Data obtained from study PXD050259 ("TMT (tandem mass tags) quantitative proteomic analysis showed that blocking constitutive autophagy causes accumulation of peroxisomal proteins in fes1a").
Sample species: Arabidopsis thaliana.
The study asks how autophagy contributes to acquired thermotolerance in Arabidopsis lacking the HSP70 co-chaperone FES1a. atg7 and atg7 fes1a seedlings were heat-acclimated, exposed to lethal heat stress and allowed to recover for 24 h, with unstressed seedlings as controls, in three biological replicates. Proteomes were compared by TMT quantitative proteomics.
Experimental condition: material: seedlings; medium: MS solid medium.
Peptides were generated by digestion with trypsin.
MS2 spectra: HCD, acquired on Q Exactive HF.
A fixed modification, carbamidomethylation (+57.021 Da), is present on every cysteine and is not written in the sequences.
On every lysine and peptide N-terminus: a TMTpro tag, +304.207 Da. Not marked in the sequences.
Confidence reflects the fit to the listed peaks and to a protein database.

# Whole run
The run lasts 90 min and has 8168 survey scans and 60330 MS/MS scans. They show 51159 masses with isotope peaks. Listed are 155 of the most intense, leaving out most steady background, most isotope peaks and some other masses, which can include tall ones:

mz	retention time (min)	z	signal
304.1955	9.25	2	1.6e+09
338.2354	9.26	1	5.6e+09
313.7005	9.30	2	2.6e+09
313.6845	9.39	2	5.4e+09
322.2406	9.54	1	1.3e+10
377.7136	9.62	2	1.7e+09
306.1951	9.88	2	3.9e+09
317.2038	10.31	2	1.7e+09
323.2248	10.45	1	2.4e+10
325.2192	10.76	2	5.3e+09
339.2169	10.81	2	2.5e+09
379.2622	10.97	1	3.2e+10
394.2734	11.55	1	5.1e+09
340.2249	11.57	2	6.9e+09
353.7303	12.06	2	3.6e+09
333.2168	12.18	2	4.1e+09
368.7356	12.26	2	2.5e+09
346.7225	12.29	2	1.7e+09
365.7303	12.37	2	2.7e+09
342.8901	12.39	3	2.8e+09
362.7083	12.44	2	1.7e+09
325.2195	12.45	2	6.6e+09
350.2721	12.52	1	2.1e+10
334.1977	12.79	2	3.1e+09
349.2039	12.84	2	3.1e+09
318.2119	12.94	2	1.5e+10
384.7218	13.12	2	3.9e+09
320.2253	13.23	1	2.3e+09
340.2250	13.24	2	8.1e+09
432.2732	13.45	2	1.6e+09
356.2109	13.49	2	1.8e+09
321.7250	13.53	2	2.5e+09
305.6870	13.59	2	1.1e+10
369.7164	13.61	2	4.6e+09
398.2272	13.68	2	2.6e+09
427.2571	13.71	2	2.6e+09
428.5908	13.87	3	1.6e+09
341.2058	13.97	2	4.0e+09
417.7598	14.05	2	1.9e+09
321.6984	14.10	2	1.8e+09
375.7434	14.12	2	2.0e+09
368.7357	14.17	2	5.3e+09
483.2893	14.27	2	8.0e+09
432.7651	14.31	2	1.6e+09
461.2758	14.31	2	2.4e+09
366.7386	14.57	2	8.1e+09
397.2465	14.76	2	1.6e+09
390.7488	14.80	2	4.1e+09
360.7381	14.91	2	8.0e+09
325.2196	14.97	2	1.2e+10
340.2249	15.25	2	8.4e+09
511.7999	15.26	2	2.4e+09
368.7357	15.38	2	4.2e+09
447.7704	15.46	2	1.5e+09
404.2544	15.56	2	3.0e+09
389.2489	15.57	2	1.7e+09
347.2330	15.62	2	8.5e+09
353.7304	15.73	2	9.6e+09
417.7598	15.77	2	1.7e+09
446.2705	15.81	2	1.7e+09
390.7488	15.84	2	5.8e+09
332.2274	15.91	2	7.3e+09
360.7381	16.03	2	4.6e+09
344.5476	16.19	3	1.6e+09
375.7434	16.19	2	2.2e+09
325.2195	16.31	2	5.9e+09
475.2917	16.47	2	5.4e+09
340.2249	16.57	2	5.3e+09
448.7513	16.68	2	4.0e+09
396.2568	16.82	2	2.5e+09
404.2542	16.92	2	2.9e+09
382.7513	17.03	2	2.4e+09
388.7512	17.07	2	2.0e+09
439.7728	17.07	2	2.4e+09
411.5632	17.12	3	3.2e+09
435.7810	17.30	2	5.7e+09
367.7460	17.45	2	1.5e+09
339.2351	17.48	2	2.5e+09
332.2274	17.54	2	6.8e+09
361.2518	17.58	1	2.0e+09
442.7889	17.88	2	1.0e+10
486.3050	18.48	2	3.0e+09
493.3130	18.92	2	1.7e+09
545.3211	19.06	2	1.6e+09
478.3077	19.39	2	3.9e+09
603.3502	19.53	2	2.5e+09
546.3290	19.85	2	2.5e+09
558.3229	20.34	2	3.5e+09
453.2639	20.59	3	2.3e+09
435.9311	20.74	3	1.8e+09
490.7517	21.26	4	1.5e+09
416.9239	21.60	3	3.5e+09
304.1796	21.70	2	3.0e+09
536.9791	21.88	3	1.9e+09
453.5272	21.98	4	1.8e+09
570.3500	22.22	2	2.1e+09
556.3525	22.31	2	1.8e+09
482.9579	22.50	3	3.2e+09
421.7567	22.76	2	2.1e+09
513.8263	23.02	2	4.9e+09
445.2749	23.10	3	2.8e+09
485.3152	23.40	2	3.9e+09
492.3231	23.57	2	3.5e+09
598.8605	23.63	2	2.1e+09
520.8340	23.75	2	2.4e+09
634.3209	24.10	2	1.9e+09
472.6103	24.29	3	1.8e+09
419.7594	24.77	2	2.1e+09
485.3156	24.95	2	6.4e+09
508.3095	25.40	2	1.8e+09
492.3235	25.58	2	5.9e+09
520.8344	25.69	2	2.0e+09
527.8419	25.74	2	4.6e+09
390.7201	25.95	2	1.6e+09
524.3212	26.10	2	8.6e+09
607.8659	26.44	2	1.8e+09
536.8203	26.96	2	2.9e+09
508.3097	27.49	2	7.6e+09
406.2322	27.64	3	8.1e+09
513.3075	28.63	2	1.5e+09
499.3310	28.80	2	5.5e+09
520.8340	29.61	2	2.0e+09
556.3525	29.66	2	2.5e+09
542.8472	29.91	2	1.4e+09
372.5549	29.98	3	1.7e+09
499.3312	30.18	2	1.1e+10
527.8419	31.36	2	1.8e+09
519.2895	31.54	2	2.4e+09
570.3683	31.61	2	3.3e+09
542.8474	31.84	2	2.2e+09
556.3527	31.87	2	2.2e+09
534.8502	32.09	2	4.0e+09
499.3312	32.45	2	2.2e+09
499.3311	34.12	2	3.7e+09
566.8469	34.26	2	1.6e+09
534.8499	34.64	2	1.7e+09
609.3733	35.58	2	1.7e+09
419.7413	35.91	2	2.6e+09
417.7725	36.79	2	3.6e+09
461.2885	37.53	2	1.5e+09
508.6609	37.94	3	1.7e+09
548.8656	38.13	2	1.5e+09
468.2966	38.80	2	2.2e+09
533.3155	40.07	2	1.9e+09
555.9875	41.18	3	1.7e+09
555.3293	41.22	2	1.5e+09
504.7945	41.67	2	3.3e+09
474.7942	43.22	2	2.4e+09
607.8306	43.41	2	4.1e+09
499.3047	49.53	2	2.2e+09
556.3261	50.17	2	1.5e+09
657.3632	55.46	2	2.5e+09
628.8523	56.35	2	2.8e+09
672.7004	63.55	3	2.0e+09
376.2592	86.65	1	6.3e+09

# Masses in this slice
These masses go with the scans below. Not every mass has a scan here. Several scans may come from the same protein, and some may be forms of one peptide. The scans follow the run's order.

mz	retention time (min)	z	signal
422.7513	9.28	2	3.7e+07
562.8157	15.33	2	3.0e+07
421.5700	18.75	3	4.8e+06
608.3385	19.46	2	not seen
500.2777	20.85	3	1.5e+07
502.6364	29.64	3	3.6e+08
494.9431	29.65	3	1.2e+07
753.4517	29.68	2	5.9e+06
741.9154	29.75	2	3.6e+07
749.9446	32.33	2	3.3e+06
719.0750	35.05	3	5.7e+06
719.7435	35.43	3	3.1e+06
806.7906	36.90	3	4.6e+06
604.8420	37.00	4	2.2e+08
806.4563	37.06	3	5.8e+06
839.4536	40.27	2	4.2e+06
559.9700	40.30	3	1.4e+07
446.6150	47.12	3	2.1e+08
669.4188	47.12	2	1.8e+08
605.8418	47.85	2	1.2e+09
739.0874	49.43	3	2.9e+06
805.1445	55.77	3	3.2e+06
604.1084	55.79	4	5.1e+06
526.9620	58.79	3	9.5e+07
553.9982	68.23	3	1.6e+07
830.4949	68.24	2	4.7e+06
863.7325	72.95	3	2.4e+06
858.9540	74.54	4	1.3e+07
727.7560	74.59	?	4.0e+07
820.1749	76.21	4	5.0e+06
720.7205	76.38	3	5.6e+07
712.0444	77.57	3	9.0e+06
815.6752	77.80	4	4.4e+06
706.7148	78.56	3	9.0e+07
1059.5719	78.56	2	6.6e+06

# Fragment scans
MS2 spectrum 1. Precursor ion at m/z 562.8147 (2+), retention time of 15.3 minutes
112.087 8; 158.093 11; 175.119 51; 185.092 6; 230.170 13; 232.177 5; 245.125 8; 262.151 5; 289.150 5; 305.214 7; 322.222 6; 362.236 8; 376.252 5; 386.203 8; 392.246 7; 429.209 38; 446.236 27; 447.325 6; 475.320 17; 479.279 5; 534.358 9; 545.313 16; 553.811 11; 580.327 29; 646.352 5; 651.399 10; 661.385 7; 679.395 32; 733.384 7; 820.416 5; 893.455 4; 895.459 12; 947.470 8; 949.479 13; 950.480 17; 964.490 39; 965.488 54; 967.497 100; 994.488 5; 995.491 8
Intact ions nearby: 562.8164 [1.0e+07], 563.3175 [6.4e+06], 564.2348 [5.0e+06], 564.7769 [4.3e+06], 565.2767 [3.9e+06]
Peptide candidates:
- SSTVPSSR (0.99)
Source protein: YTH domain-containing protein ECT2 (ECT2, Q9LJE5)
Marked peaks:
m/z 175.119: y1
m/z 262.151: y2
m/z 446.236: y4
m/z 646.352: y6
m/z 733.384: y7
m/z 392.246: b1
m/z 479.279: b2
m/z 580.327: b3
m/z 679.395: b4
m/z 158.093: y1-NH3
m/z 245.125: y2-NH3
m/z 429.209: y4-NH3
m/z 661.385: b4-H2O
m/z 651.399: a4
m/z 553.811: precursor-H2O++
m/z 185.092: internal-PS
m/z 112.087: imm(R-NH3)
m/z 305.214: tag ion

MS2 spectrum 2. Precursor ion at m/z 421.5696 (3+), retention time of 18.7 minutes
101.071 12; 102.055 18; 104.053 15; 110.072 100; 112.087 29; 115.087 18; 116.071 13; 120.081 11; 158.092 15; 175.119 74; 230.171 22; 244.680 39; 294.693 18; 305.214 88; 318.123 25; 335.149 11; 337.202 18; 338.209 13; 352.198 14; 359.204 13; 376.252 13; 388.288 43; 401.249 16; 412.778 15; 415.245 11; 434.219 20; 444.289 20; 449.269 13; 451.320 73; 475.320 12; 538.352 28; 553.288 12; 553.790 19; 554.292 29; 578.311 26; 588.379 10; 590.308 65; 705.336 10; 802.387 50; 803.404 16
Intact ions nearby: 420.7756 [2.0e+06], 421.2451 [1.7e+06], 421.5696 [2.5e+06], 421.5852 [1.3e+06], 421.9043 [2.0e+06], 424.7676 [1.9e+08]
Peptide candidates:
- RPDGVVCR (0.99)
Source protein: Protein LIKE EARLY STARVATION, chloroplastic (LESV, Q5EAH9)
Marked peaks:
m/z 175.119: y1
m/z 335.149: y2
m/z 434.219: y3
m/z 590.308: y5
m/z 705.336: y6
m/z 802.387: y7
m/z 337.202: b3++
m/z 415.245: b5++
m/z 158.092: y1-NH3
m/z 318.123: y2-NH3
m/z 112.087: imm(R-NH3)
m/z 305.214: tag ion

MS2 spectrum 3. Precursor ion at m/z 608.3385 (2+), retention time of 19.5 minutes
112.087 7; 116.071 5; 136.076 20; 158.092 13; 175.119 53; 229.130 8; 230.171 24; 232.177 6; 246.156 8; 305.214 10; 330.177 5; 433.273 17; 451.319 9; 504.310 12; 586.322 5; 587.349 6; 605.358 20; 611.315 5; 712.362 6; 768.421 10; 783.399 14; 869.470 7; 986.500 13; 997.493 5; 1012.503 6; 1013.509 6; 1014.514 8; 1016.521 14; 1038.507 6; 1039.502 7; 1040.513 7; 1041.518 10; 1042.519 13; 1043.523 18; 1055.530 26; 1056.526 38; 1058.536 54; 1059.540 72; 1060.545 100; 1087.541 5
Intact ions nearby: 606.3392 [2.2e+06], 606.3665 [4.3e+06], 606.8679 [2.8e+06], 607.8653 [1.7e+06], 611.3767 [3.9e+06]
Peptide candidates:
- QATYTTAR (0.99)
Source protein: Mitochondrial dicarboxylate/tricarboxylate transporter DTC (DTC, Q9C5M0)
Marked peaks:
m/z 175.119: y1
m/z 246.156: y2
m/z 611.315: y5
m/z 712.362: y6
m/z 783.399: y7
m/z 433.273: b1
m/z 504.310: b2
m/z 605.358: b3
m/z 768.421: b4
m/z 869.470: b5
m/z 158.092: y1-NH3
m/z 229.130: y2-NH3
m/z 330.177: y3-NH3
m/z 587.349: b3-H2O
m/z 112.087: imm(R-NH3)
m/z 136.076: imm(Y)
m/z 305.214: tag ion

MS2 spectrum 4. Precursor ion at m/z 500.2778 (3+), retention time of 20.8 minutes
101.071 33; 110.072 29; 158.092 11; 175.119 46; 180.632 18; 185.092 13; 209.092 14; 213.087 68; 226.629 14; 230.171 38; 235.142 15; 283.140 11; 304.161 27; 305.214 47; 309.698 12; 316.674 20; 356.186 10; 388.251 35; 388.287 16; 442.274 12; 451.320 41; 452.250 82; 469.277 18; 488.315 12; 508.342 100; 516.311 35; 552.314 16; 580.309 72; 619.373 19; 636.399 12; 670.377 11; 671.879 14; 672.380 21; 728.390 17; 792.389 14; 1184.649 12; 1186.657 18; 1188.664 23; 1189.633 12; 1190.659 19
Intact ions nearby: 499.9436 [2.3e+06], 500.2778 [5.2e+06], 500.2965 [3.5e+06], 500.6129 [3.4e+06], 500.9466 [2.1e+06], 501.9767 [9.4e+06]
Peptide candidates:
- M[Oxidation]QPDAQGK (0.99)
Source protein: Mitochondrial dicarboxylate/tricarboxylate transporter DTC (DTC, Q9C5M0)
Marked peaks:
m/z 451.320: y1
m/z 508.342: y2
m/z 636.399: y3
m/z 452.250: b1
m/z 580.309: b2
m/z 792.389: b4
m/z 619.373: y3-NH3
m/z 516.311: b2-CH4SO
m/z 728.390: b4-CH4SO
m/z 552.314: a2
m/z 101.071: imm(Q)
m/z 305.214: tag ion

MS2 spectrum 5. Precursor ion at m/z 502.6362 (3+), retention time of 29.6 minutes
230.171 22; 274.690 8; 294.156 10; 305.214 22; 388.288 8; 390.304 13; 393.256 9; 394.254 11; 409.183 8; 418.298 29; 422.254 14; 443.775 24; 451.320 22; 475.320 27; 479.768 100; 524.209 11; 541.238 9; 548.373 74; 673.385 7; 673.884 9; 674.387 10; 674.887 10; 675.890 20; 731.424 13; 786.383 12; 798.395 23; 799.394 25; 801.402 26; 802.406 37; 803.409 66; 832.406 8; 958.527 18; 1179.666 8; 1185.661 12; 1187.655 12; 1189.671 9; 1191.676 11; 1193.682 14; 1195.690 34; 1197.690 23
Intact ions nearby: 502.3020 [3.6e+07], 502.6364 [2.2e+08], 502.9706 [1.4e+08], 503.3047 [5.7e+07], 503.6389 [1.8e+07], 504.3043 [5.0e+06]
Peptide candidates:
- IGPRDDPK (0.99)
Source protein: Elongation factor 2 (LOS1, Q9ASR1)
Marked peaks:
m/z 451.320: y1
m/z 548.373: y2
m/z 274.690: y2++
m/z 418.298: b1
m/z 475.320: b2
m/z 422.254: b5++
m/z 958.527: b6
m/z 479.768: b6++
m/z 390.304: a1
m/z 305.214: tag ion

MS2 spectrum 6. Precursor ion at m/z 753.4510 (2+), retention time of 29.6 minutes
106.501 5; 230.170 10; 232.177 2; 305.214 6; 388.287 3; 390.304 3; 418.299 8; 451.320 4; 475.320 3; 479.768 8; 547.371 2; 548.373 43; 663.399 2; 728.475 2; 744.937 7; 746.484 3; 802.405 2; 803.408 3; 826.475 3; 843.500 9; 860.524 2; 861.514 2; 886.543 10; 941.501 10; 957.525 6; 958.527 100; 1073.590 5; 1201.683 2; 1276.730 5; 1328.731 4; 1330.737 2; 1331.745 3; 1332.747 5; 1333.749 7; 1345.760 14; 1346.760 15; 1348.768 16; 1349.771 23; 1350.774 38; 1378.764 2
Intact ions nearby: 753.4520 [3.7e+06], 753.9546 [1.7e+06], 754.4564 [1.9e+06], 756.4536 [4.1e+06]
Same neutral mass as scan 5, in a different charge state and at about the same time. Recurring here: scan 5's b1, b2, b6, b6++, y1 and y2.
Peptide candidates:
- IGPRDDPK (0.99)
Source protein: Elongation factor 2 (LOS1, Q9ASR1)
Marked peaks:
m/z 451.320: y1
m/z 548.373: y2
m/z 663.399: y3
m/z 418.299: b1
m/z 475.320: b2
m/z 728.475: b4
m/z 843.500: b5
m/z 958.527: b6
m/z 479.768: b6++
m/z 826.475: b5-NH3
m/z 941.501: b6-NH3
m/z 390.304: a1
m/z 744.937: precursor-NH3++
m/z 305.214: tag ion

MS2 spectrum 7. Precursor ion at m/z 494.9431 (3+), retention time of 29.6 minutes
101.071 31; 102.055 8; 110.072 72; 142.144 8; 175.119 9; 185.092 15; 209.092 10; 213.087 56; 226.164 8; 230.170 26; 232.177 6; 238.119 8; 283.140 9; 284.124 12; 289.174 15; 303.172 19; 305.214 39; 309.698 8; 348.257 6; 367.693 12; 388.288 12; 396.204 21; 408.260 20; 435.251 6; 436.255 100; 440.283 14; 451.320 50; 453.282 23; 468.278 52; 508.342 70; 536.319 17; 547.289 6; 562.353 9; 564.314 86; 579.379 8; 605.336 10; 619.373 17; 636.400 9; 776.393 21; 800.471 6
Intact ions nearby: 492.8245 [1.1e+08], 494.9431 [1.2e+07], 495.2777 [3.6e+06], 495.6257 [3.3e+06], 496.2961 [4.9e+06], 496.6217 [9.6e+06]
Compared with scan 4, this peptide measures about 16.00 Da lighter. Shared peaks include scan 4's y1, y2 and y3. Shifted by that mass: scan 4's b1 to 436.255, b2 to 564.314, b4 to 776.393.
Peptide candidates:
- MQPDAQGK (0.90)
Source protein: Mitochondrial dicarboxylate/tricarboxylate transporter DTC (DTC, Q9C5M0)
Marked peaks:
m/z 451.320: y1
m/z 226.164: y1++
m/z 508.342: y2
m/z 636.400: y3
m/z 436.255: b1
m/z 564.314: b2
m/z 776.393: b4
m/z 619.373: y3-NH3
m/z 547.289: b2-NH3
m/z 408.260: a1
m/z 536.319: a2
m/z 185.092: internal-PD-CO
m/z 213.087: internal-PD
m/z 284.124: internal-PDA
m/z 101.071: imm(Q)
m/z 305.214: tag ion

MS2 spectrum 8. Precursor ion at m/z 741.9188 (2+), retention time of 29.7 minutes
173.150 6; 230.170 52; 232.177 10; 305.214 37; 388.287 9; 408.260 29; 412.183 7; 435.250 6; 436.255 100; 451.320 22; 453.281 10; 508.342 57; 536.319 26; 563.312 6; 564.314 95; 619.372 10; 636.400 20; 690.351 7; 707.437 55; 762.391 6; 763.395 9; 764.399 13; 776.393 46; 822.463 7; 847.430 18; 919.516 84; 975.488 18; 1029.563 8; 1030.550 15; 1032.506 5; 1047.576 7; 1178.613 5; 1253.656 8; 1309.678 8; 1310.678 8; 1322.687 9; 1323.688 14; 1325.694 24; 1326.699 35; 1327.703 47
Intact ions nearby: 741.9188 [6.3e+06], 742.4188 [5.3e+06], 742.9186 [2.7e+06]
Same neutral mass as scan 7, at another charge and at about the same time. Shared peaks include scan 7's b1, b2, b4, y1, y2 and y3.
Peptide candidates:
- MQPDAQGK (0.99)
Source protein: Mitochondrial dicarboxylate/tricarboxylate transporter DTC (DTC, Q9C5M0)
Marked peaks:
m/z 451.320: y1
m/z 508.342: y2
m/z 636.400: y3
m/z 707.437: y4
m/z 822.463: y5
m/z 919.516: y6
m/z 1047.576: y7
m/z 436.255: b1
m/z 564.314: b2
m/z 776.393: b4
m/z 847.430: b5
m/z 975.488: b6
m/z 1032.506: b7
m/z 619.372: y3-NH3
m/z 1029.563: y7-H2O
m/z 1030.550: y7-NH3
m/z 408.260: a1
m/z 536.319: a2
m/z 412.183: internal-QPDA
m/z 305.214: tag ion

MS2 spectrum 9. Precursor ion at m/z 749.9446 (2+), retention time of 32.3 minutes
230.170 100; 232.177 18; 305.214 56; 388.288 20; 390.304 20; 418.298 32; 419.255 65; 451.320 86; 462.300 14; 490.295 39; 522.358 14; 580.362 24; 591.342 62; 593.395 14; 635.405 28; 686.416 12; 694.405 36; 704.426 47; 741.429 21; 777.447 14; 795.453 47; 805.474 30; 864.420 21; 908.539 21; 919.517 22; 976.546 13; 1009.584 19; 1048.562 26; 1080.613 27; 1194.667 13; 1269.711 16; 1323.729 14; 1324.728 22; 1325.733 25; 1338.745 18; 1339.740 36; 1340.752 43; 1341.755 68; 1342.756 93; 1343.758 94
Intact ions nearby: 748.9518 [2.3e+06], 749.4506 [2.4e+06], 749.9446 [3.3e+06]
Peptide candidates:
- NATLTNEK (0.90)
Source protein: Elongation factor 2 (LOS1, Q9ASR1)
Marked peaks:
m/z 451.320: y1
m/z 580.362: y2
m/z 694.405: y3
m/z 795.453: y4
m/z 908.539: y5
m/z 1009.584: y6
m/z 1080.613: y7
m/z 419.255: b1
m/z 490.295: b2
m/z 591.342: b3
m/z 704.426: b4
m/z 805.474: b5
m/z 919.517: b6
m/z 1048.562: b7
m/z 777.447: y4-H2O
m/z 686.416: b4-H2O
m/z 462.300: a2
m/z 741.429: precursor-NH3++
m/z 305.214: tag ion

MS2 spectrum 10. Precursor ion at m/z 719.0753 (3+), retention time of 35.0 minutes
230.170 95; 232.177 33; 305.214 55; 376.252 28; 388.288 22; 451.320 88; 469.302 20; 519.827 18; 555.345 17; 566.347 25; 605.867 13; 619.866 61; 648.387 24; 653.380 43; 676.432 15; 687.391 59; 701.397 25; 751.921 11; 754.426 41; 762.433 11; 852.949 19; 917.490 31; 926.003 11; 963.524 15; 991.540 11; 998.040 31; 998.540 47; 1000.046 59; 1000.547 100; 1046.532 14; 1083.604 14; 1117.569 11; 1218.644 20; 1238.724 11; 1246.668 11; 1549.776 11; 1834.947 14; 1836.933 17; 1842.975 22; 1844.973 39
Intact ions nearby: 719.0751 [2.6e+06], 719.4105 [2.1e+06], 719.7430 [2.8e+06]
Peptide candidates:
- AKETAEYTSDK (0.99)
Source protein: Late embryogenesis abundant protein At3g53040 (At3g53040, Q9LF88)
Marked peaks:
m/z 451.320: y1
m/z 566.347: y2
m/z 653.380: y3
m/z 754.426: y4
m/z 917.490: y5
m/z 1046.532: y6
m/z 1117.569: y7
m/z 376.252: b1
m/z 469.302: b3++
m/z 519.827: b4++
m/z 555.345: b5++
m/z 1238.724: b6
m/z 619.866: b6++
m/z 701.397: b7++
m/z 751.921: b8++
m/z 852.949: b10++
m/z 305.214: tag ion

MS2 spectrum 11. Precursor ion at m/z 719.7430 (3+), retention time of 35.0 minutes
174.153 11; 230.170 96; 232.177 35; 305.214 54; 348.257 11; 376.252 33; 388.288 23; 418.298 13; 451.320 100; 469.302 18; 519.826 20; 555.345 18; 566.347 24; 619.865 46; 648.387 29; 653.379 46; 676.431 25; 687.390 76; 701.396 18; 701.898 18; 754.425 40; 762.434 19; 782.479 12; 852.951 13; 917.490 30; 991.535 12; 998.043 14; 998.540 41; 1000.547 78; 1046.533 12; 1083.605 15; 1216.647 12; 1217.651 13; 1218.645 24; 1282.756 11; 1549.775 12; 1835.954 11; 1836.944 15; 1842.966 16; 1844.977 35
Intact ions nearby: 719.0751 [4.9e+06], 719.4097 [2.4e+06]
Peptide candidates:
- AKETAEYTSDK isolated at M+2 (0.99)
Source protein: Late embryogenesis abundant protein At3g53040 (At3g53040, Q9LF88)
Marked peaks:
m/z 451.320: y1
m/z 566.347: y2
m/z 653.379: y3
m/z 754.425: y4
m/z 917.490: y5
m/z 1046.533: y6
m/z 376.252: b1
m/z 469.302: b3++
m/z 519.826: b4++
m/z 555.345: b5++
m/z 619.865: b6++
m/z 701.396: b7++
m/z 852.951: b10++
m/z 348.257: a1
m/z 305.214: tag ion
m/z 701.898: b7++ isotope

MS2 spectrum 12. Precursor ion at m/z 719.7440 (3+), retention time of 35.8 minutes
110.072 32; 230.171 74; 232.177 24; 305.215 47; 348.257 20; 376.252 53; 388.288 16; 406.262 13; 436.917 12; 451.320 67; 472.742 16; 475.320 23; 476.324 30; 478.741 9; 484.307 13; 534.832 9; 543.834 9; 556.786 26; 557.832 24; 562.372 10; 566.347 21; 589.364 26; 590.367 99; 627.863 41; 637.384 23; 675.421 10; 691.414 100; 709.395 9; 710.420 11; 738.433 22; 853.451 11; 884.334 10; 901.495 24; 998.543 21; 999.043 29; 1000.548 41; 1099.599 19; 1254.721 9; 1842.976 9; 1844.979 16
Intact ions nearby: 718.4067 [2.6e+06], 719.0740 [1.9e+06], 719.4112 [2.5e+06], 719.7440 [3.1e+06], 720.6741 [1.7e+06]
Peptide candidates:
- TKETADYTADK isolated at M+2 (0.99)
Source protein: Late embryogenesis abundant protein At3g53040 (At3g53040, Q9LF88)
Marked peaks:
m/z 451.320: y1
m/z 566.347: y2
m/z 637.384: y3
m/z 738.433: y4
m/z 901.495: y5
m/z 406.262: b1
m/z 484.307: b3++
m/z 534.832: b4++
m/z 1254.721: b6
m/z 627.863: b6++
m/z 709.395: b7++
m/z 305.215: tag ion

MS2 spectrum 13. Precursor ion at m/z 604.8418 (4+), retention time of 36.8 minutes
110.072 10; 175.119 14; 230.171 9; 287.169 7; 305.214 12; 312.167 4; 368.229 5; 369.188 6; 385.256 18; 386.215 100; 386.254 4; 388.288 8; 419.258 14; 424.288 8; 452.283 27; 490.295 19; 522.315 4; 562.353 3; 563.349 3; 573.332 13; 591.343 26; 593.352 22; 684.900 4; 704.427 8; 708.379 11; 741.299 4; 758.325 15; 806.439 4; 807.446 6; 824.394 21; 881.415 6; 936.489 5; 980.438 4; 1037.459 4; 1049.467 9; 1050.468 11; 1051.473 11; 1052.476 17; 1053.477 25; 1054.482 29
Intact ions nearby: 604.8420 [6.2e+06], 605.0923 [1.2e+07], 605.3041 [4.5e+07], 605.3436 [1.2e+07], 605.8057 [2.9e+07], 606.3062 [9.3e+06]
Relative to scan 9, this peptide measures about 917.46 Da heavier. Recurring here: that scan's b1, b2, b3 and b4.
Peptide candidates:
- NATLTNEKEVDAHPIR (0.60)
- NATLTNEKEVDAHPLR (0.35)
I/L variants: identical fragment masses.
Source protein: Elongation factor 2 (LOS1, Q9ASR1)
Marked peaks (top candidate):
m/z 175.119: y1
m/z 385.256: y3
m/z 522.315: y4
m/z 593.352: y5
m/z 708.379: y6
m/z 807.446: y7
m/z 936.489: y8
m/z 684.900: y9++
m/z 806.439: y11++
m/z 419.258: b1
m/z 490.295: b2
m/z 591.343: b3
m/z 704.427: b4
m/z 368.229: y3-NH3
m/z 573.332: b3-H2O
m/z 563.349: a3
m/z 110.072: imm(H)
m/z 305.214: tag ion

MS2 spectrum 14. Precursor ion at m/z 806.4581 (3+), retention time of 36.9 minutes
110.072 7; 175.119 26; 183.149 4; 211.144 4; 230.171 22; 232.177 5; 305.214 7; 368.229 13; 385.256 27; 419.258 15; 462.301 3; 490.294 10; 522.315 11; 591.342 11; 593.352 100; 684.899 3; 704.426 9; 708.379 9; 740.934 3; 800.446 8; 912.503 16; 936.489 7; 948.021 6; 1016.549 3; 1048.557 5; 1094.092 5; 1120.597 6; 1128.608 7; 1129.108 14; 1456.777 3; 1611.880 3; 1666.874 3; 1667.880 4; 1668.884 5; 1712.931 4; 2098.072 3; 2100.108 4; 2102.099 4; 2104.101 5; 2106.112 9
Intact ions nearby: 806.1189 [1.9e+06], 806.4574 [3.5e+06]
Peptide candidates:
- NATLTNEKEVDAHPIR isolated at M+1 (0.75)
- NATLTNEKEVDAHPLR isolated at M+1 (0.25)
I/L variants: identical fragment masses.
Source protein: Elongation factor 2 (LOS1, Q9ASR1)
Marked peaks (top candidate):
m/z 175.119: y1
m/z 385.256: y3
m/z 522.315: y4
m/z 593.352: y5
m/z 708.379: y6
m/z 936.489: y8
m/z 684.899: y9++
m/z 1611.880: y11
m/z 1712.931: y12
m/z 419.258: b1
m/z 490.294: b2
m/z 591.342: b3
m/z 704.426: b4
m/z 1048.557: b7
m/z 740.934: b8++
m/z 912.503: b11++
m/z 948.021: b12++
m/z 1016.549: b13++
m/z 368.229: y3-NH3
m/z 462.301: a2
m/z 800.446: precursor-NH3+++
m/z 183.149: internal-PI-CO
m/z 211.144: internal-PI
m/z 110.072: imm(H)
m/z 305.214: tag ion

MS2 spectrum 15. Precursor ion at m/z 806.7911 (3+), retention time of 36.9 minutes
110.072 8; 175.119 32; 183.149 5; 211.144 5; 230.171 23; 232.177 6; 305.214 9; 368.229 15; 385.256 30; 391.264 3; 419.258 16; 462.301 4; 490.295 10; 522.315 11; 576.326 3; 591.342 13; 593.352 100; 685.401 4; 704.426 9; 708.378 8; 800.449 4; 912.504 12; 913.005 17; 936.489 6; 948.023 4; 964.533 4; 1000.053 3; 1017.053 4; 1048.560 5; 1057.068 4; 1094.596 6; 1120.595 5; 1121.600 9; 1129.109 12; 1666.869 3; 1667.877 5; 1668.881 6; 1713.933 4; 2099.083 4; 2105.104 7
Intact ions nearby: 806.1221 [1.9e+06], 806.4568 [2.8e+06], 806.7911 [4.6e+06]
Peptide candidates:
- NATLTNEKEVDAHPIR isolated at M+2 (0.75)
- NATLTNEKEVDAHPLR isolated at M+2 (0.25)
I/L variants: identical fragment masses.
Source protein: Elongation factor 2 (LOS1, Q9ASR1)
Marked peaks (top candidate):
m/z 175.119: y1
m/z 385.256: y3
m/z 522.315: y4
m/z 593.352: y5
m/z 708.378: y6
m/z 936.489: y8
m/z 419.258: b1
m/z 490.295: b2
m/z 591.342: b3
m/z 704.426: b4
m/z 1048.560: b7
m/z 912.504: b11++
m/z 948.023: b12++
m/z 368.229: y3-NH3
m/z 576.326: y5-NH3
m/z 391.264: a1
m/z 462.301: a2
m/z 800.449: precursor-NH3+++
m/z 183.149: internal-PI-CO
m/z 211.144: internal-PI
m/z 110.072: imm(H)
m/z 305.214: tag ion
m/z 913.005: b11++ isotope

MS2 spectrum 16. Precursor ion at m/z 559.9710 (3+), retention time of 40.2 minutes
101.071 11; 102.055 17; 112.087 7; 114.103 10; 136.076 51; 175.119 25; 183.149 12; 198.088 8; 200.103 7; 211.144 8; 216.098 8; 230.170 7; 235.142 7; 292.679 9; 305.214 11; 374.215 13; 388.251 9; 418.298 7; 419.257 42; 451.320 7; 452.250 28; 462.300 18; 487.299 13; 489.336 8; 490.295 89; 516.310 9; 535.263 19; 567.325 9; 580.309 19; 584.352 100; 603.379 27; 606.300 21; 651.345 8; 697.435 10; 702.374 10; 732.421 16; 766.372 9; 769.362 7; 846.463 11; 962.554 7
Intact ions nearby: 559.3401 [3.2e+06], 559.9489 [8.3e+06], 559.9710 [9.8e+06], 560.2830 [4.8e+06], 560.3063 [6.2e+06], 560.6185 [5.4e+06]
Peptide candidates:
- M[Oxidation]QADNTLPLAQR (0.99)
Source protein: Mitochondrial dicarboxylate/tricarboxylate transporter DTC (DTC, Q9C5M0)
Marked peaks:
m/z 175.119: y1
m/z 374.215: y3
m/z 487.299: y4
m/z 584.352: y5
m/z 292.679: y5++
m/z 697.435: y6
m/z 452.250: b1
m/z 580.309: b2
m/z 651.345: b3
m/z 766.372: b4
m/z 567.325: y5-NH3
m/z 516.310: b2-CH4SO
m/z 702.374: b4-CH4SO
m/z 101.071: imm(Q)
m/z 112.087: imm(R-NH3)
m/z 305.214: tag ion

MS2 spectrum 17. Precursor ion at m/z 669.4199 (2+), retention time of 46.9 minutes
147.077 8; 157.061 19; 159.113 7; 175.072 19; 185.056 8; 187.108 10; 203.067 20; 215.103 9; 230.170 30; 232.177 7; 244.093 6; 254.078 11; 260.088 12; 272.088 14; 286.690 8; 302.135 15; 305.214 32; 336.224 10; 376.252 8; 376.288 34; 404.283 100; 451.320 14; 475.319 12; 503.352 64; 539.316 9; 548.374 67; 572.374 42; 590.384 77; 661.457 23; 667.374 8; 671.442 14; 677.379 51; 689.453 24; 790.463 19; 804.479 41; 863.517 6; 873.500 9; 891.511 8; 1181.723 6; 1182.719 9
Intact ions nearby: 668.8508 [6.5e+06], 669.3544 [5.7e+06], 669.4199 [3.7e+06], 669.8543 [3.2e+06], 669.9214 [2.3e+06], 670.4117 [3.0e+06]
Peptide candidates:
- VASDLPK (0.99)
Source protein: Elongation factor 2 (LOS1, Q9ASR1)
Marked peaks:
m/z 451.320: y1
m/z 548.374: y2
m/z 661.457: y3
m/z 863.517: y5
m/z 404.283: b1
m/z 475.319: b2
m/z 677.379: b4
m/z 790.463: b5
m/z 376.288: a1
m/z 305.214: tag ion

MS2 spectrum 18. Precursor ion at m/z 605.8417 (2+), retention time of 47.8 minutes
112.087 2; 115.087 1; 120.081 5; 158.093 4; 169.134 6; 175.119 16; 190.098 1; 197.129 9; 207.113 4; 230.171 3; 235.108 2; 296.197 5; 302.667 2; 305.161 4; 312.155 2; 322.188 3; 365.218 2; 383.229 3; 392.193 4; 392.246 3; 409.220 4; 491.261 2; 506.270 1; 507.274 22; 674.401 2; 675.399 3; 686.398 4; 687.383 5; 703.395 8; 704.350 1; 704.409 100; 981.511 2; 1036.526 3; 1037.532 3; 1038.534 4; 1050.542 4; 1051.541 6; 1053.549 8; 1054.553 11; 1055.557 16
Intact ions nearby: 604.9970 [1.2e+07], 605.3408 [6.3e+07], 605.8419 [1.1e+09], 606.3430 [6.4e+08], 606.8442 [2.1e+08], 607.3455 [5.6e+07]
Peptide candidates:
- SDPVVSFR (0.99)
Source protein: Elongation factor 2 (LOS1, Q9ASR1)
Marked peaks:
m/z 175.119: y1
m/z 322.188: y2
m/z 409.220: y3
m/z 704.409: y6
m/z 392.246: b1
m/z 507.274: b2
m/z 703.395: b4
m/z 158.093: y1-NH3
m/z 305.161: y2-NH3
m/z 392.193: y3-NH3
m/z 491.261: y4-NH3
m/z 686.398: y6-H2O
m/z 687.383: y6-NH3
m/z 675.399: a4
m/z 169.134: internal-PV-CO
m/z 197.129: internal-PV
m/z 207.113: internal-SF-CO
m/z 235.108: internal-SF
m/z 296.197: internal-PVV
m/z 312.155: internal-DPV
m/z 383.229: internal-PVVS
m/z 112.087: imm(R-NH3)
m/z 120.081: imm(F)

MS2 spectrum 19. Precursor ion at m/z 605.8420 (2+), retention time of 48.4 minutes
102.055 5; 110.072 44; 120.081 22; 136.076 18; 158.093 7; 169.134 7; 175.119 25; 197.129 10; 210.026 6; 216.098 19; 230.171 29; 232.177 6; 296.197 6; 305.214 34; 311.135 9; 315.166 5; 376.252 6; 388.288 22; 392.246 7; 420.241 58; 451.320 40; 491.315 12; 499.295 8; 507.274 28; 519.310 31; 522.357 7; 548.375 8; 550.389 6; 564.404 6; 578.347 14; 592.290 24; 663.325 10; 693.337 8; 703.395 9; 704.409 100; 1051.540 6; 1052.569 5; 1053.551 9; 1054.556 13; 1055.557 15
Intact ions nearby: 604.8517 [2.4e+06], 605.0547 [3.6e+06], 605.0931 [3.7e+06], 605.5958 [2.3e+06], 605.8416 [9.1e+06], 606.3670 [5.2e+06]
Same precursor as scan 18. Shared peaks include that scan's b1, b2, b4, y1 and y6.
Peptide candidates:
- SDPVVSFR (0.90)
Source protein: Elongation factor 2 (LOS1, Q9ASR1)
Marked peaks:
m/z 175.119: y1
m/z 704.409: y6
m/z 392.246: b1
m/z 507.274: b2
m/z 703.395: b4
m/z 158.093: y1-NH3
m/z 296.197: internal-PVV
m/z 120.081: imm(F)
m/z 305.214: tag ion

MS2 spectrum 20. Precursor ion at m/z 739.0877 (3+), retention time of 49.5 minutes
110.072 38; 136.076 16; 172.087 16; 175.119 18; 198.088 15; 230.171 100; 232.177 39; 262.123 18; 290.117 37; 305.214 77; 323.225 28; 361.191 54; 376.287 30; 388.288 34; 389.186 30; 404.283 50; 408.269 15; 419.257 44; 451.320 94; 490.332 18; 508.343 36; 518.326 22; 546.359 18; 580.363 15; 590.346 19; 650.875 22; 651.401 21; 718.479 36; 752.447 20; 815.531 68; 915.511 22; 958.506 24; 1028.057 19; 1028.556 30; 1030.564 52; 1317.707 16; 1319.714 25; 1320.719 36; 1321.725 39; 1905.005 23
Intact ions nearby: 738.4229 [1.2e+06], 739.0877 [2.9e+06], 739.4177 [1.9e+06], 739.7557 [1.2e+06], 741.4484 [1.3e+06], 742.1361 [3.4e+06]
Peptide candidates:
- VGEYKDYTAEK (0.99)
Source protein: Late embryogenesis abundant protein At3g53040 (At3g53040, Q9LF88)
Marked peaks:
m/z 451.320: y1
m/z 580.363: y2
m/z 651.401: y3
m/z 752.447: y4
m/z 915.511: y5
m/z 404.283: b1
m/z 590.346: b3
m/z 650.875: b6++
m/z 376.287: a1
m/z 136.076: imm(Y)
m/z 305.214: tag ion

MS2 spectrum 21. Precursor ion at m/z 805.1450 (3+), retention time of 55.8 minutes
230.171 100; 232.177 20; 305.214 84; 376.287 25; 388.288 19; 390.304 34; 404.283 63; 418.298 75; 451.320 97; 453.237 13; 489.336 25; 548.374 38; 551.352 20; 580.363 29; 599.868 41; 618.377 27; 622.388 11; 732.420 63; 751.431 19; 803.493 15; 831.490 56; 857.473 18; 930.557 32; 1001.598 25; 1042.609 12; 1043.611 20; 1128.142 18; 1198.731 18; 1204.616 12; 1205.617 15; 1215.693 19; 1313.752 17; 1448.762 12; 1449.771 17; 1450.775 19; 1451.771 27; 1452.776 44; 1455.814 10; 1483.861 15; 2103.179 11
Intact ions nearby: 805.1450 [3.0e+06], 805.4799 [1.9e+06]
Peptide candidates:
- IAENVVAVDGEKEK (0.99)
Source protein: Protein LIKE EARLY STARVATION, chloroplastic (LESV, Q5EAH9)
Marked peaks:
m/z 451.320: y1
m/z 580.363: y2
m/z 1198.731: y5
m/z 599.868: y5++
m/z 1313.752: y6
m/z 1483.861: y8
m/z 418.298: b1
m/z 489.336: b2
m/z 618.377: b3
m/z 732.420: b4
m/z 831.490: b5
m/z 930.557: b6
m/z 1001.598: b7
m/z 1215.693: b9
m/z 390.304: a1
m/z 803.493: a5
m/z 305.214: tag ion
Likely interfering peptide: VFAEGGYEK/2 at m/z 804.45, with b2 551.352, b3 622.388, b4 751.431, y5 857.473, y8 1204.616

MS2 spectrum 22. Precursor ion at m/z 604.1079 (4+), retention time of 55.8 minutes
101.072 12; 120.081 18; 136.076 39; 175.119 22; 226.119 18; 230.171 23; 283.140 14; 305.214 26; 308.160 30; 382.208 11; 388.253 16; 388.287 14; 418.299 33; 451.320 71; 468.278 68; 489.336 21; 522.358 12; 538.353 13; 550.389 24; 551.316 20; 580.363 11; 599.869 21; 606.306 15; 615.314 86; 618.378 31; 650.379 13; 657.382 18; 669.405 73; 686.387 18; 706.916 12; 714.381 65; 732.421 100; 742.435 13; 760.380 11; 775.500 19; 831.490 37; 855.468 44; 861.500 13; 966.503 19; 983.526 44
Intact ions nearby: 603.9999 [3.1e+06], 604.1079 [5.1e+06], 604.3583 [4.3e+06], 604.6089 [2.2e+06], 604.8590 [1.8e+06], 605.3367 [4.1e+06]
Same neutral mass as scan 21, in a different charge state and at about the same time. The peaks in common include scan 21's b1, b2, b3, b4, b5, y1, y2 and y5++.
Peptide candidates:
- IAENVVAVDGEKEK (0.99)
Source protein: Protein LIKE EARLY STARVATION, chloroplastic (LESV, Q5EAH9)
Marked peaks:
m/z 451.320: y1
m/z 580.363: y2
m/z 599.869: y5++
m/z 657.382: y6++
m/z 706.916: y7++
m/z 742.435: y8++
m/z 418.299: b1
m/z 489.336: b2
m/z 618.378: b3
m/z 732.421: b4
m/z 831.490: b5
m/z 305.214: tag ion

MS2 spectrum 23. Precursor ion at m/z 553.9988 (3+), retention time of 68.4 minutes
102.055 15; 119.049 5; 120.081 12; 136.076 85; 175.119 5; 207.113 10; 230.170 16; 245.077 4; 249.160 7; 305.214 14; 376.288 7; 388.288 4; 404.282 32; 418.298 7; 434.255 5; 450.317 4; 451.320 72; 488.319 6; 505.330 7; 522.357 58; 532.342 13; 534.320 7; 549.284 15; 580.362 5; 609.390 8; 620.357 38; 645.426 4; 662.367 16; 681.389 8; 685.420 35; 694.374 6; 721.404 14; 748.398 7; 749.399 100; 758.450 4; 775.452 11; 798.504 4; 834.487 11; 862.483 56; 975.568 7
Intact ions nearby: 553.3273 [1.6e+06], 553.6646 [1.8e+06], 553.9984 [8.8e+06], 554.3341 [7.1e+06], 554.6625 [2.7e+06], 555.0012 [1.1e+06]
Peptide candidates:
- VTDELIYAK (0.99)
Source protein: RGS1-HXK1-interacting protein 1 (RHIP1, Q84K90)
Marked peaks:
m/z 451.320: y1
m/z 522.357: y2
m/z 685.420: y3
m/z 798.504: y4
m/z 404.282: b1
m/z 505.330: b2
m/z 620.357: b3
m/z 749.399: b4
m/z 862.483: b5
m/z 975.568: b6
m/z 376.288: a1
m/z 721.404: a4
m/z 834.487: a5
m/z 245.077: internal-DE
m/z 102.055: imm(E)
m/z 136.076: imm(Y)
m/z 305.214: tag ion

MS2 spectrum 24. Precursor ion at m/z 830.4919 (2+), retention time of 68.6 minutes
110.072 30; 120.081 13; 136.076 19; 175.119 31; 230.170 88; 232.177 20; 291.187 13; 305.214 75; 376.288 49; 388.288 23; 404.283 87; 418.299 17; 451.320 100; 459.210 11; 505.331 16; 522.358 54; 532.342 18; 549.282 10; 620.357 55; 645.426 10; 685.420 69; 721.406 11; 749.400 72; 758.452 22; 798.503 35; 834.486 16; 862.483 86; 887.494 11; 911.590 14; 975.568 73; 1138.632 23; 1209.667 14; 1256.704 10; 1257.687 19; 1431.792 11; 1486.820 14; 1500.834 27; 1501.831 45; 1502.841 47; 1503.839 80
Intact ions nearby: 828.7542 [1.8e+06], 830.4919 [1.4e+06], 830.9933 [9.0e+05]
The same neutral mass as scan 23, at another charge and at about the same time. Shared peaks include that scan's b3, b4, b5, b6, y1, y2, y3 and y4.
Peptide candidates:
- VTDELIYAK (0.99)
Source protein: RGS1-HXK1-interacting protein 1 (RHIP1, Q84K90)
Marked peaks:
m/z 451.320: y1
m/z 522.358: y2
m/z 685.420: y3
m/z 798.503: y4
m/z 911.590: y5
m/z 1256.704: y8
m/z 404.283: b1
m/z 505.331: b2
m/z 620.357: b3
m/z 749.400: b4
m/z 862.483: b5
m/z 975.568: b6
m/z 1138.632: b7
m/z 1209.667: b8
m/z 376.288: a1
m/z 721.406: a4
m/z 834.486: a5
m/z 459.210: internal-TDEL
m/z 136.076: imm(Y)
m/z 305.214: tag ion

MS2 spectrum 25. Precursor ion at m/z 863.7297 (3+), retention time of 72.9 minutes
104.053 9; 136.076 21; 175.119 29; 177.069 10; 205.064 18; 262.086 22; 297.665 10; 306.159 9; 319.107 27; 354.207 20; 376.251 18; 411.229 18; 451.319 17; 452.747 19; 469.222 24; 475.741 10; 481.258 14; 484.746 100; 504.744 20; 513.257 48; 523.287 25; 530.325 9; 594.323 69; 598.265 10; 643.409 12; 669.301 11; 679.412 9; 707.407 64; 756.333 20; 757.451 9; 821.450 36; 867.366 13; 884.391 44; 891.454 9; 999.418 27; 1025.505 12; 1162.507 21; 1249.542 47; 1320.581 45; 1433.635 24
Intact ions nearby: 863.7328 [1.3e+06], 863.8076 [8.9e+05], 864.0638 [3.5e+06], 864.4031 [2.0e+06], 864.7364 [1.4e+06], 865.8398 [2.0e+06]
Peptide candidates:
- AM[Oxidation]ALNM[Oxidation]GMLASYDQSAEYMR (0.99)
Source protein: Mitochondrial dicarboxylate/tricarboxylate transporter DTC (DTC, Q9C5M0)
Marked peaks:
m/z 175.119: y1
m/z 306.159: y2
m/z 469.222: y3
m/z 598.265: y4
m/z 669.301: y5
m/z 756.333: y6
m/z 884.391: y7
m/z 999.418: y8
m/z 1433.635: y12
m/z 376.251: b1
m/z 523.287: b2
m/z 594.323: b3
m/z 707.407: b4
m/z 821.450: b5
m/z 1025.505: b7
m/z 867.366: y7-NH3
m/z 530.325: b3-CH4SO
m/z 643.409: b4-CH4SO
m/z 757.451: b5-CH4SO
m/z 679.412: a4
m/z 177.069: internal-M[Oxidation]G-CO
m/z 205.064: internal-M[Oxidation]G
m/z 262.086: internal-NM[Oxidation]
m/z 319.107: internal-NM[Oxidation]G
m/z 104.053: imm(M)
m/z 136.076: imm(Y)

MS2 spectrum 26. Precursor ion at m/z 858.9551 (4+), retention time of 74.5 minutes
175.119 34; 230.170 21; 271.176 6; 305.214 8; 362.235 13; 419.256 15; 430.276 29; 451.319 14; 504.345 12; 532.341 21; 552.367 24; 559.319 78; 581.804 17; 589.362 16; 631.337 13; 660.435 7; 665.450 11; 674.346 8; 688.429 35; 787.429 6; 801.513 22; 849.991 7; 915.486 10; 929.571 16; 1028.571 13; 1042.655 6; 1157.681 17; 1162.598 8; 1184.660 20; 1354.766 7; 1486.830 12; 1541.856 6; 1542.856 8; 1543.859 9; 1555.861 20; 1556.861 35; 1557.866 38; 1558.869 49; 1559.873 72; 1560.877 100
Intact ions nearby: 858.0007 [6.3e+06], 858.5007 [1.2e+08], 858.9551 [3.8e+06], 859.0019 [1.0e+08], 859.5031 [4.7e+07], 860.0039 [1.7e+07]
Peptide candidates:
- RQETVEDVPCGNTVAM[Oxidation]VGLDQFITK isolated at M+1 (0.85)
Source protein: Elongation factor 2 (LOS1, Q9ASR1)
Marked peaks:
m/z 451.319: y1
m/z 552.367: y2
m/z 665.450: y3
m/z 1542.856: y11
m/z 1162.598: b7
m/z 581.804: b7++
m/z 631.337: b8++
m/z 305.214: tag ion
m/z 1543.859: y11 isotope

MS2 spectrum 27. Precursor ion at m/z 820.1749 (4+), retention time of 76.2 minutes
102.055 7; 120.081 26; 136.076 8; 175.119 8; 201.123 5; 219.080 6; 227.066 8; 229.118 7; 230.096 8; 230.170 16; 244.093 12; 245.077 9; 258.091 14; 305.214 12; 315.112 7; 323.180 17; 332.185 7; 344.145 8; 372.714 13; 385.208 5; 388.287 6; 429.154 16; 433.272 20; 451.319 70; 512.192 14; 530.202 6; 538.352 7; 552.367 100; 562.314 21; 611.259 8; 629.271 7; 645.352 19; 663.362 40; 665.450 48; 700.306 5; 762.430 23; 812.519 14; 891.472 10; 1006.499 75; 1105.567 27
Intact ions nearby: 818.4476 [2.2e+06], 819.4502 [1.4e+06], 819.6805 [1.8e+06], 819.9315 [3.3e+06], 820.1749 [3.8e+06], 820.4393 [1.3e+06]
Peptide candidates:
- QETVEDVPCGNTVAM[Oxidation]VGLDQFITK isolated at M+2 (0.65)
- QETVEDVPCGN[Deamidated]TVAM[Oxidation]VGLDQFITK isolated at M+1 (0.20)
Either deamidation, or the instrument picked a heavier isotope.
Source protein: Elongation factor 2 (LOS1, Q9ASR1)
Marked peaks (top candidate):
m/z 451.319: y1
m/z 552.367: y2
m/z 665.450: y3
m/z 812.519: y4
m/z 433.272: b1
m/z 562.314: b2
m/z 663.362: b3
m/z 762.430: b4
m/z 891.472: b5
m/z 1006.499: b6
m/z 1105.567: b7
m/z 645.352: b3-H2O
m/z 201.123: internal-TV
m/z 219.080: internal-AM[Oxidation]
m/z 227.066: internal-ED-H2O
m/z 229.118: internal-VE
m/z 230.096: internal-PC-CO
m/z 244.093: internal-DQ
m/z 245.077: internal-ED
m/z 258.091: internal-PC
m/z 315.112: internal-PCG
m/z 344.145: internal-VED
m/z 385.208: internal-VGLD
m/z 429.154: internal-PCGN
m/z 530.202: internal-PCGNT
m/z 629.271: internal-PCGNTV
m/z 102.055: imm(E)
m/z 120.081: imm(F)
m/z 305.214: tag ion

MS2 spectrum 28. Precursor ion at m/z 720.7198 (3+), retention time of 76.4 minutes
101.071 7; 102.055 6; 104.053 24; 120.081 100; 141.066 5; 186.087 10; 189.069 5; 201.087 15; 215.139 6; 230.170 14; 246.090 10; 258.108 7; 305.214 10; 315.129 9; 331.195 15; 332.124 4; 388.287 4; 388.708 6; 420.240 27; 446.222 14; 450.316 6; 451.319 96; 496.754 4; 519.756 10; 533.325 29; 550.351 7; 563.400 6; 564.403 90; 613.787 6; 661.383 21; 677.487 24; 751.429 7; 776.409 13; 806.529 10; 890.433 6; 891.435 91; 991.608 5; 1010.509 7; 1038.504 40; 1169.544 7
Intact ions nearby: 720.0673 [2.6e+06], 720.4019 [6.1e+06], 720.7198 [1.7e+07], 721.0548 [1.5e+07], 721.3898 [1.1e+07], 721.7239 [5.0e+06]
Peptide candidates:
- DLQDDFMGGAEIIK (0.99)
Source protein: Elongation factor 2 (LOS1, Q9ASR1)
Marked peaks:
m/z 451.319: y1
m/z 564.403: y2
m/z 677.487: y3
m/z 806.529: y4
m/z 991.608: y7
m/z 420.240: b1
m/z 533.325: b2
m/z 661.383: b3
m/z 776.409: b4
m/z 891.435: b5
m/z 1038.504: b6
m/z 1169.544: b7
m/z 1010.509: a6
m/z 186.087: internal-GGA
m/z 189.069: internal-MG
m/z 201.087: internal-AE
m/z 246.090: internal-MGG
m/z 258.108: internal-GAE
m/z 315.129: internal-GGAE
m/z 101.071: imm(Q)
m/z 102.055: imm(E)
m/z 104.053: imm(M)
m/z 120.081: imm(F)
m/z 305.214: tag ion

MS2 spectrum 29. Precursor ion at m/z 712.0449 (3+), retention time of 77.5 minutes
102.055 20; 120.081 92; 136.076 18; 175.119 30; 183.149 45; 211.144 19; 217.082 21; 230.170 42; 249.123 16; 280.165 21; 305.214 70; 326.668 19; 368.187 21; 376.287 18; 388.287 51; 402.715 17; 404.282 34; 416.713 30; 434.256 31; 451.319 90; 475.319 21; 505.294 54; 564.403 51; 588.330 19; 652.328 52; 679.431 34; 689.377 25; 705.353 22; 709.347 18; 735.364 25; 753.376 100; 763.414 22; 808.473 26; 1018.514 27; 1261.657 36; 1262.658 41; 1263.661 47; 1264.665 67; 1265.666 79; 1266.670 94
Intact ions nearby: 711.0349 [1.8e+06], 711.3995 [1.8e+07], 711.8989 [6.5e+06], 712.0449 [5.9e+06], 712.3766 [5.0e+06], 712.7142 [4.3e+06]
Peptide candidates:
- EAM[Oxidation]TPLSEFEDKL (0.99)
Source protein: Elongation factor 2 (LOS1, Q9ASR1)
Marked peaks:
m/z 564.403: y2
m/z 679.431: y3
m/z 808.473: y4
m/z 434.256: b1
m/z 505.294: b2
m/z 652.328: b3
m/z 753.376: b4
m/z 588.330: b3-CH4SO
m/z 689.377: b4-CH4SO
m/z 735.364: b4-H2O
m/z 1262.658: b9-CH4SO
m/z 102.055: imm(E)
m/z 120.081: imm(F)
m/z 305.214: tag ion
m/z 1263.661: b9-CH4SO isotope
m/z 1264.665: b9-CH4SO 2nd isotope
m/z 1265.666: b9-CH4SO 3rd isotope

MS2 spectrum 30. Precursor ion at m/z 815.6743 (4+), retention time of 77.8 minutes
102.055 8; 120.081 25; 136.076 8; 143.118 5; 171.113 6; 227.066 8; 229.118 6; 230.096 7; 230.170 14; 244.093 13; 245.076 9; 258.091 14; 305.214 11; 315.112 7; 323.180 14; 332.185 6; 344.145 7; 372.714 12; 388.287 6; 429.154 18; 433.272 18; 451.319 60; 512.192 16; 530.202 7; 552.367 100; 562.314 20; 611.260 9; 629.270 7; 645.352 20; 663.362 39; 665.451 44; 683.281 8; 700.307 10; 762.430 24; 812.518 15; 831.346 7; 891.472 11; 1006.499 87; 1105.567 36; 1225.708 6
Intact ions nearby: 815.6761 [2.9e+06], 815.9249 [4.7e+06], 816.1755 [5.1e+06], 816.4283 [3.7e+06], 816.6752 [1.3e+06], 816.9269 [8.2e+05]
Peptide candidates:
- QETVEDVPCGNTVAMVGLDQFITK (0.99)
Source protein: Elongation factor 2 (LOS1, Q9ASR1)
Marked peaks:
m/z 451.319: y1
m/z 552.367: y2
m/z 665.451: y3
m/z 812.518: y4
m/z 1225.708: y8
m/z 433.272: b1
m/z 562.314: b2
m/z 663.362: b3
m/z 762.430: b4
m/z 891.472: b5
m/z 1006.499: b6
m/z 1105.567: b7
m/z 645.352: b3-H2O
m/z 143.118: internal-VA-CO
m/z 171.113: internal-VA
m/z 227.066: internal-ED-H2O
m/z 229.118: internal-VE
m/z 230.096: internal-PC-CO
m/z 244.093: internal-DQ
m/z 245.076: internal-ED
m/z 258.091: internal-PC
m/z 315.112: internal-PCG
m/z 344.145: internal-VED
m/z 429.154: internal-PCGN
m/z 530.202: internal-PCGNT
m/z 629.270: internal-PCGNTV
m/z 102.055: imm(E)
m/z 120.081: imm(F)
m/z 305.214: tag ion

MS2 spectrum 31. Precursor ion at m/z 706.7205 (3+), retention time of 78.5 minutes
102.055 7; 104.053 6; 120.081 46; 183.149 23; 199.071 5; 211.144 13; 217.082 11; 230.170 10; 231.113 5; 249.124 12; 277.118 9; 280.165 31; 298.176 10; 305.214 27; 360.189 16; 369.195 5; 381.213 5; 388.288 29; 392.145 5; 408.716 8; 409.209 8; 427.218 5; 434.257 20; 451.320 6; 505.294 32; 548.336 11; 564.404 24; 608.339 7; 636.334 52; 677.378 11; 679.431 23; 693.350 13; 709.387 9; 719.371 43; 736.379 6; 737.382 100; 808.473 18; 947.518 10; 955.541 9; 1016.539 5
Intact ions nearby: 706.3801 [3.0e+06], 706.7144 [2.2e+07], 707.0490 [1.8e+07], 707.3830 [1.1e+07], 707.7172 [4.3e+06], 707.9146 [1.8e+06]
Relative to scan 29, the neutral mass is about 15.97 Da lighter. Shared peaks include scan 29's b1, b2, y2, y3 and y4.
Peptide candidates:
- EAMTPLSEFEDKL (0.90)
Source protein: Elongation factor 2 (LOS1, Q9ASR1)
Marked peaks:
m/z 564.404: y2
m/z 679.431: y3
m/z 808.473: y4
m/z 955.541: y5
m/z 434.257: b1
m/z 505.294: b2
m/z 636.334: b3
m/z 737.382: b4
m/z 947.518: b6
m/z 719.371: b4-H2O
m/z 1016.539: b7-H2O
m/z 608.339: a3
m/z 709.387: a4
m/z 183.149: internal-PL-CO
m/z 199.071: internal-SE-H2O
m/z 211.144: internal-PL
m/z 217.082: internal-SE
m/z 249.124: internal-EF-CO
m/z 277.118: internal-EF
m/z 280.165: internal-PLS-H2O
m/z 298.176: internal-PLS
m/z 392.145: internal-FED
m/z 427.218: internal-PLSE
m/z 548.336: internal-DK
m/z 677.378: internal-EDK
m/z 102.055: imm(E)
m/z 104.053: imm(M)
m/z 120.081: imm(F)
m/z 305.214: tag ion

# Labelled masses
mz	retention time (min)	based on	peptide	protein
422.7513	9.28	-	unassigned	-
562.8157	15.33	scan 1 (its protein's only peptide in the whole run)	SSTVPSSR	ECT2 (rests on one peptide)
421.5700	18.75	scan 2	RPDGVVCR	LESV
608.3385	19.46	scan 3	QATYTTAR	DTC
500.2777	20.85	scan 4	M[Oxidation]QPDAQGK	DTC
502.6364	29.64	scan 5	IGPRDDPK	LOS1
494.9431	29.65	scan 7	MQPDAQGK	DTC
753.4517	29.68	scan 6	IGPRDDPK	LOS1
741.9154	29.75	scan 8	MQPDAQGK	DTC
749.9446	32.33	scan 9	NATLTNEK	LOS1
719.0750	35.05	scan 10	AKETAEYTSDK	At3g53040
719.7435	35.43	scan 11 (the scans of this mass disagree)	AKETAEYTSDK isolated at M+2	At3g53040
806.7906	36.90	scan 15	NATLTNEKEVDAHPIR isolated at M+2 (I or L uncertain)	LOS1
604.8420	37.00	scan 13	NATLTNEKEVDAHPIR (I or L uncertain)	LOS1
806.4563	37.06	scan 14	NATLTNEKEVDAHPIR isolated at M+1 (I or L uncertain)	LOS1
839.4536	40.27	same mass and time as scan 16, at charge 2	M[Oxidation]QADNTLPLAQR	DTC
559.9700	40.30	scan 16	M[Oxidation]QADNTLPLAQR	DTC
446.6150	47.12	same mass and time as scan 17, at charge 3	VASDLPK	LOS1
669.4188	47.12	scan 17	VASDLPK	LOS1
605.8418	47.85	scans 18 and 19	SDPVVSFR	LOS1
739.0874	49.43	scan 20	VGEYKDYTAEK	At3g53040
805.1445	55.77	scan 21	IAENVVAVDGEKEK	LESV
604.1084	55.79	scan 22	IAENVVAVDGEKEK	LESV
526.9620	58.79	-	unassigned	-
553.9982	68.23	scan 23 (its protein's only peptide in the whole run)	VTDELIYAK	RHIP1 (rests on one peptide)
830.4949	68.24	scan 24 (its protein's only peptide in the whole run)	VTDELIYAK	RHIP1 (rests on one peptide)
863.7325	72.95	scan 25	AM[Oxidation]ALNM[Oxidation]GMLASYDQSAEYMR	DTC
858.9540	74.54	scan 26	RQETVEDVPCGNTVAM[Oxidation]VGLDQFITK isolated at M+1	LOS1
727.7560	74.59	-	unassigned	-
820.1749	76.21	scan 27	QETVEDVPCGNTVAM[Oxidation]VGLDQFITK isolated at M+2 (uncertain)	LOS1
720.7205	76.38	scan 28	DLQDDFMGGAEIIK	LOS1
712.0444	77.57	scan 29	EAM[Oxidation]TPLSEFEDKL	LOS1
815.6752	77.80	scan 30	QETVEDVPCGNTVAMVGLDQFITK	LOS1
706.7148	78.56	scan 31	EAMTPLSEFEDKL	LOS1
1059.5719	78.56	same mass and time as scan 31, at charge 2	EAMTPLSEFEDKL	LOS1

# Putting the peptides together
- Scans 2, 21 and 22: 2 peptides of Protein LIKE EARLY STARVATION, chloroplastic (LESV, Q5EAH9). These scans cover residues 85-98 and 328-335 of its 578 residues.
- Scans 3, 4, 7, 8, 16 and 25: 4 peptides of Mitochondrial dicarboxylate/tricarboxylate transporter DTC (DTC, Q9C5M0). These scans cover residues 76-83, 133-144, 177-196 and 235-242 of its 298 residues.
- Scans 5, 6, 9, 13, 14, 15, 17, 18, 19, 26, 27, 28, 29, 30 and 31: 9 peptides of Elongation factor 2 (LOS1, Q9ASR1). These scans cover residues 439-479, 497-503, 544-565, 607-614 and 831-843 of its 843 residues.
- Scans 10, 11, 12 and 20: 3 peptides of Late embryogenesis abundant protein At3g53040 (At3g53040, Q9LF88). These scans cover residues 109-119, 219-229 and 241-251 of its 479 residues.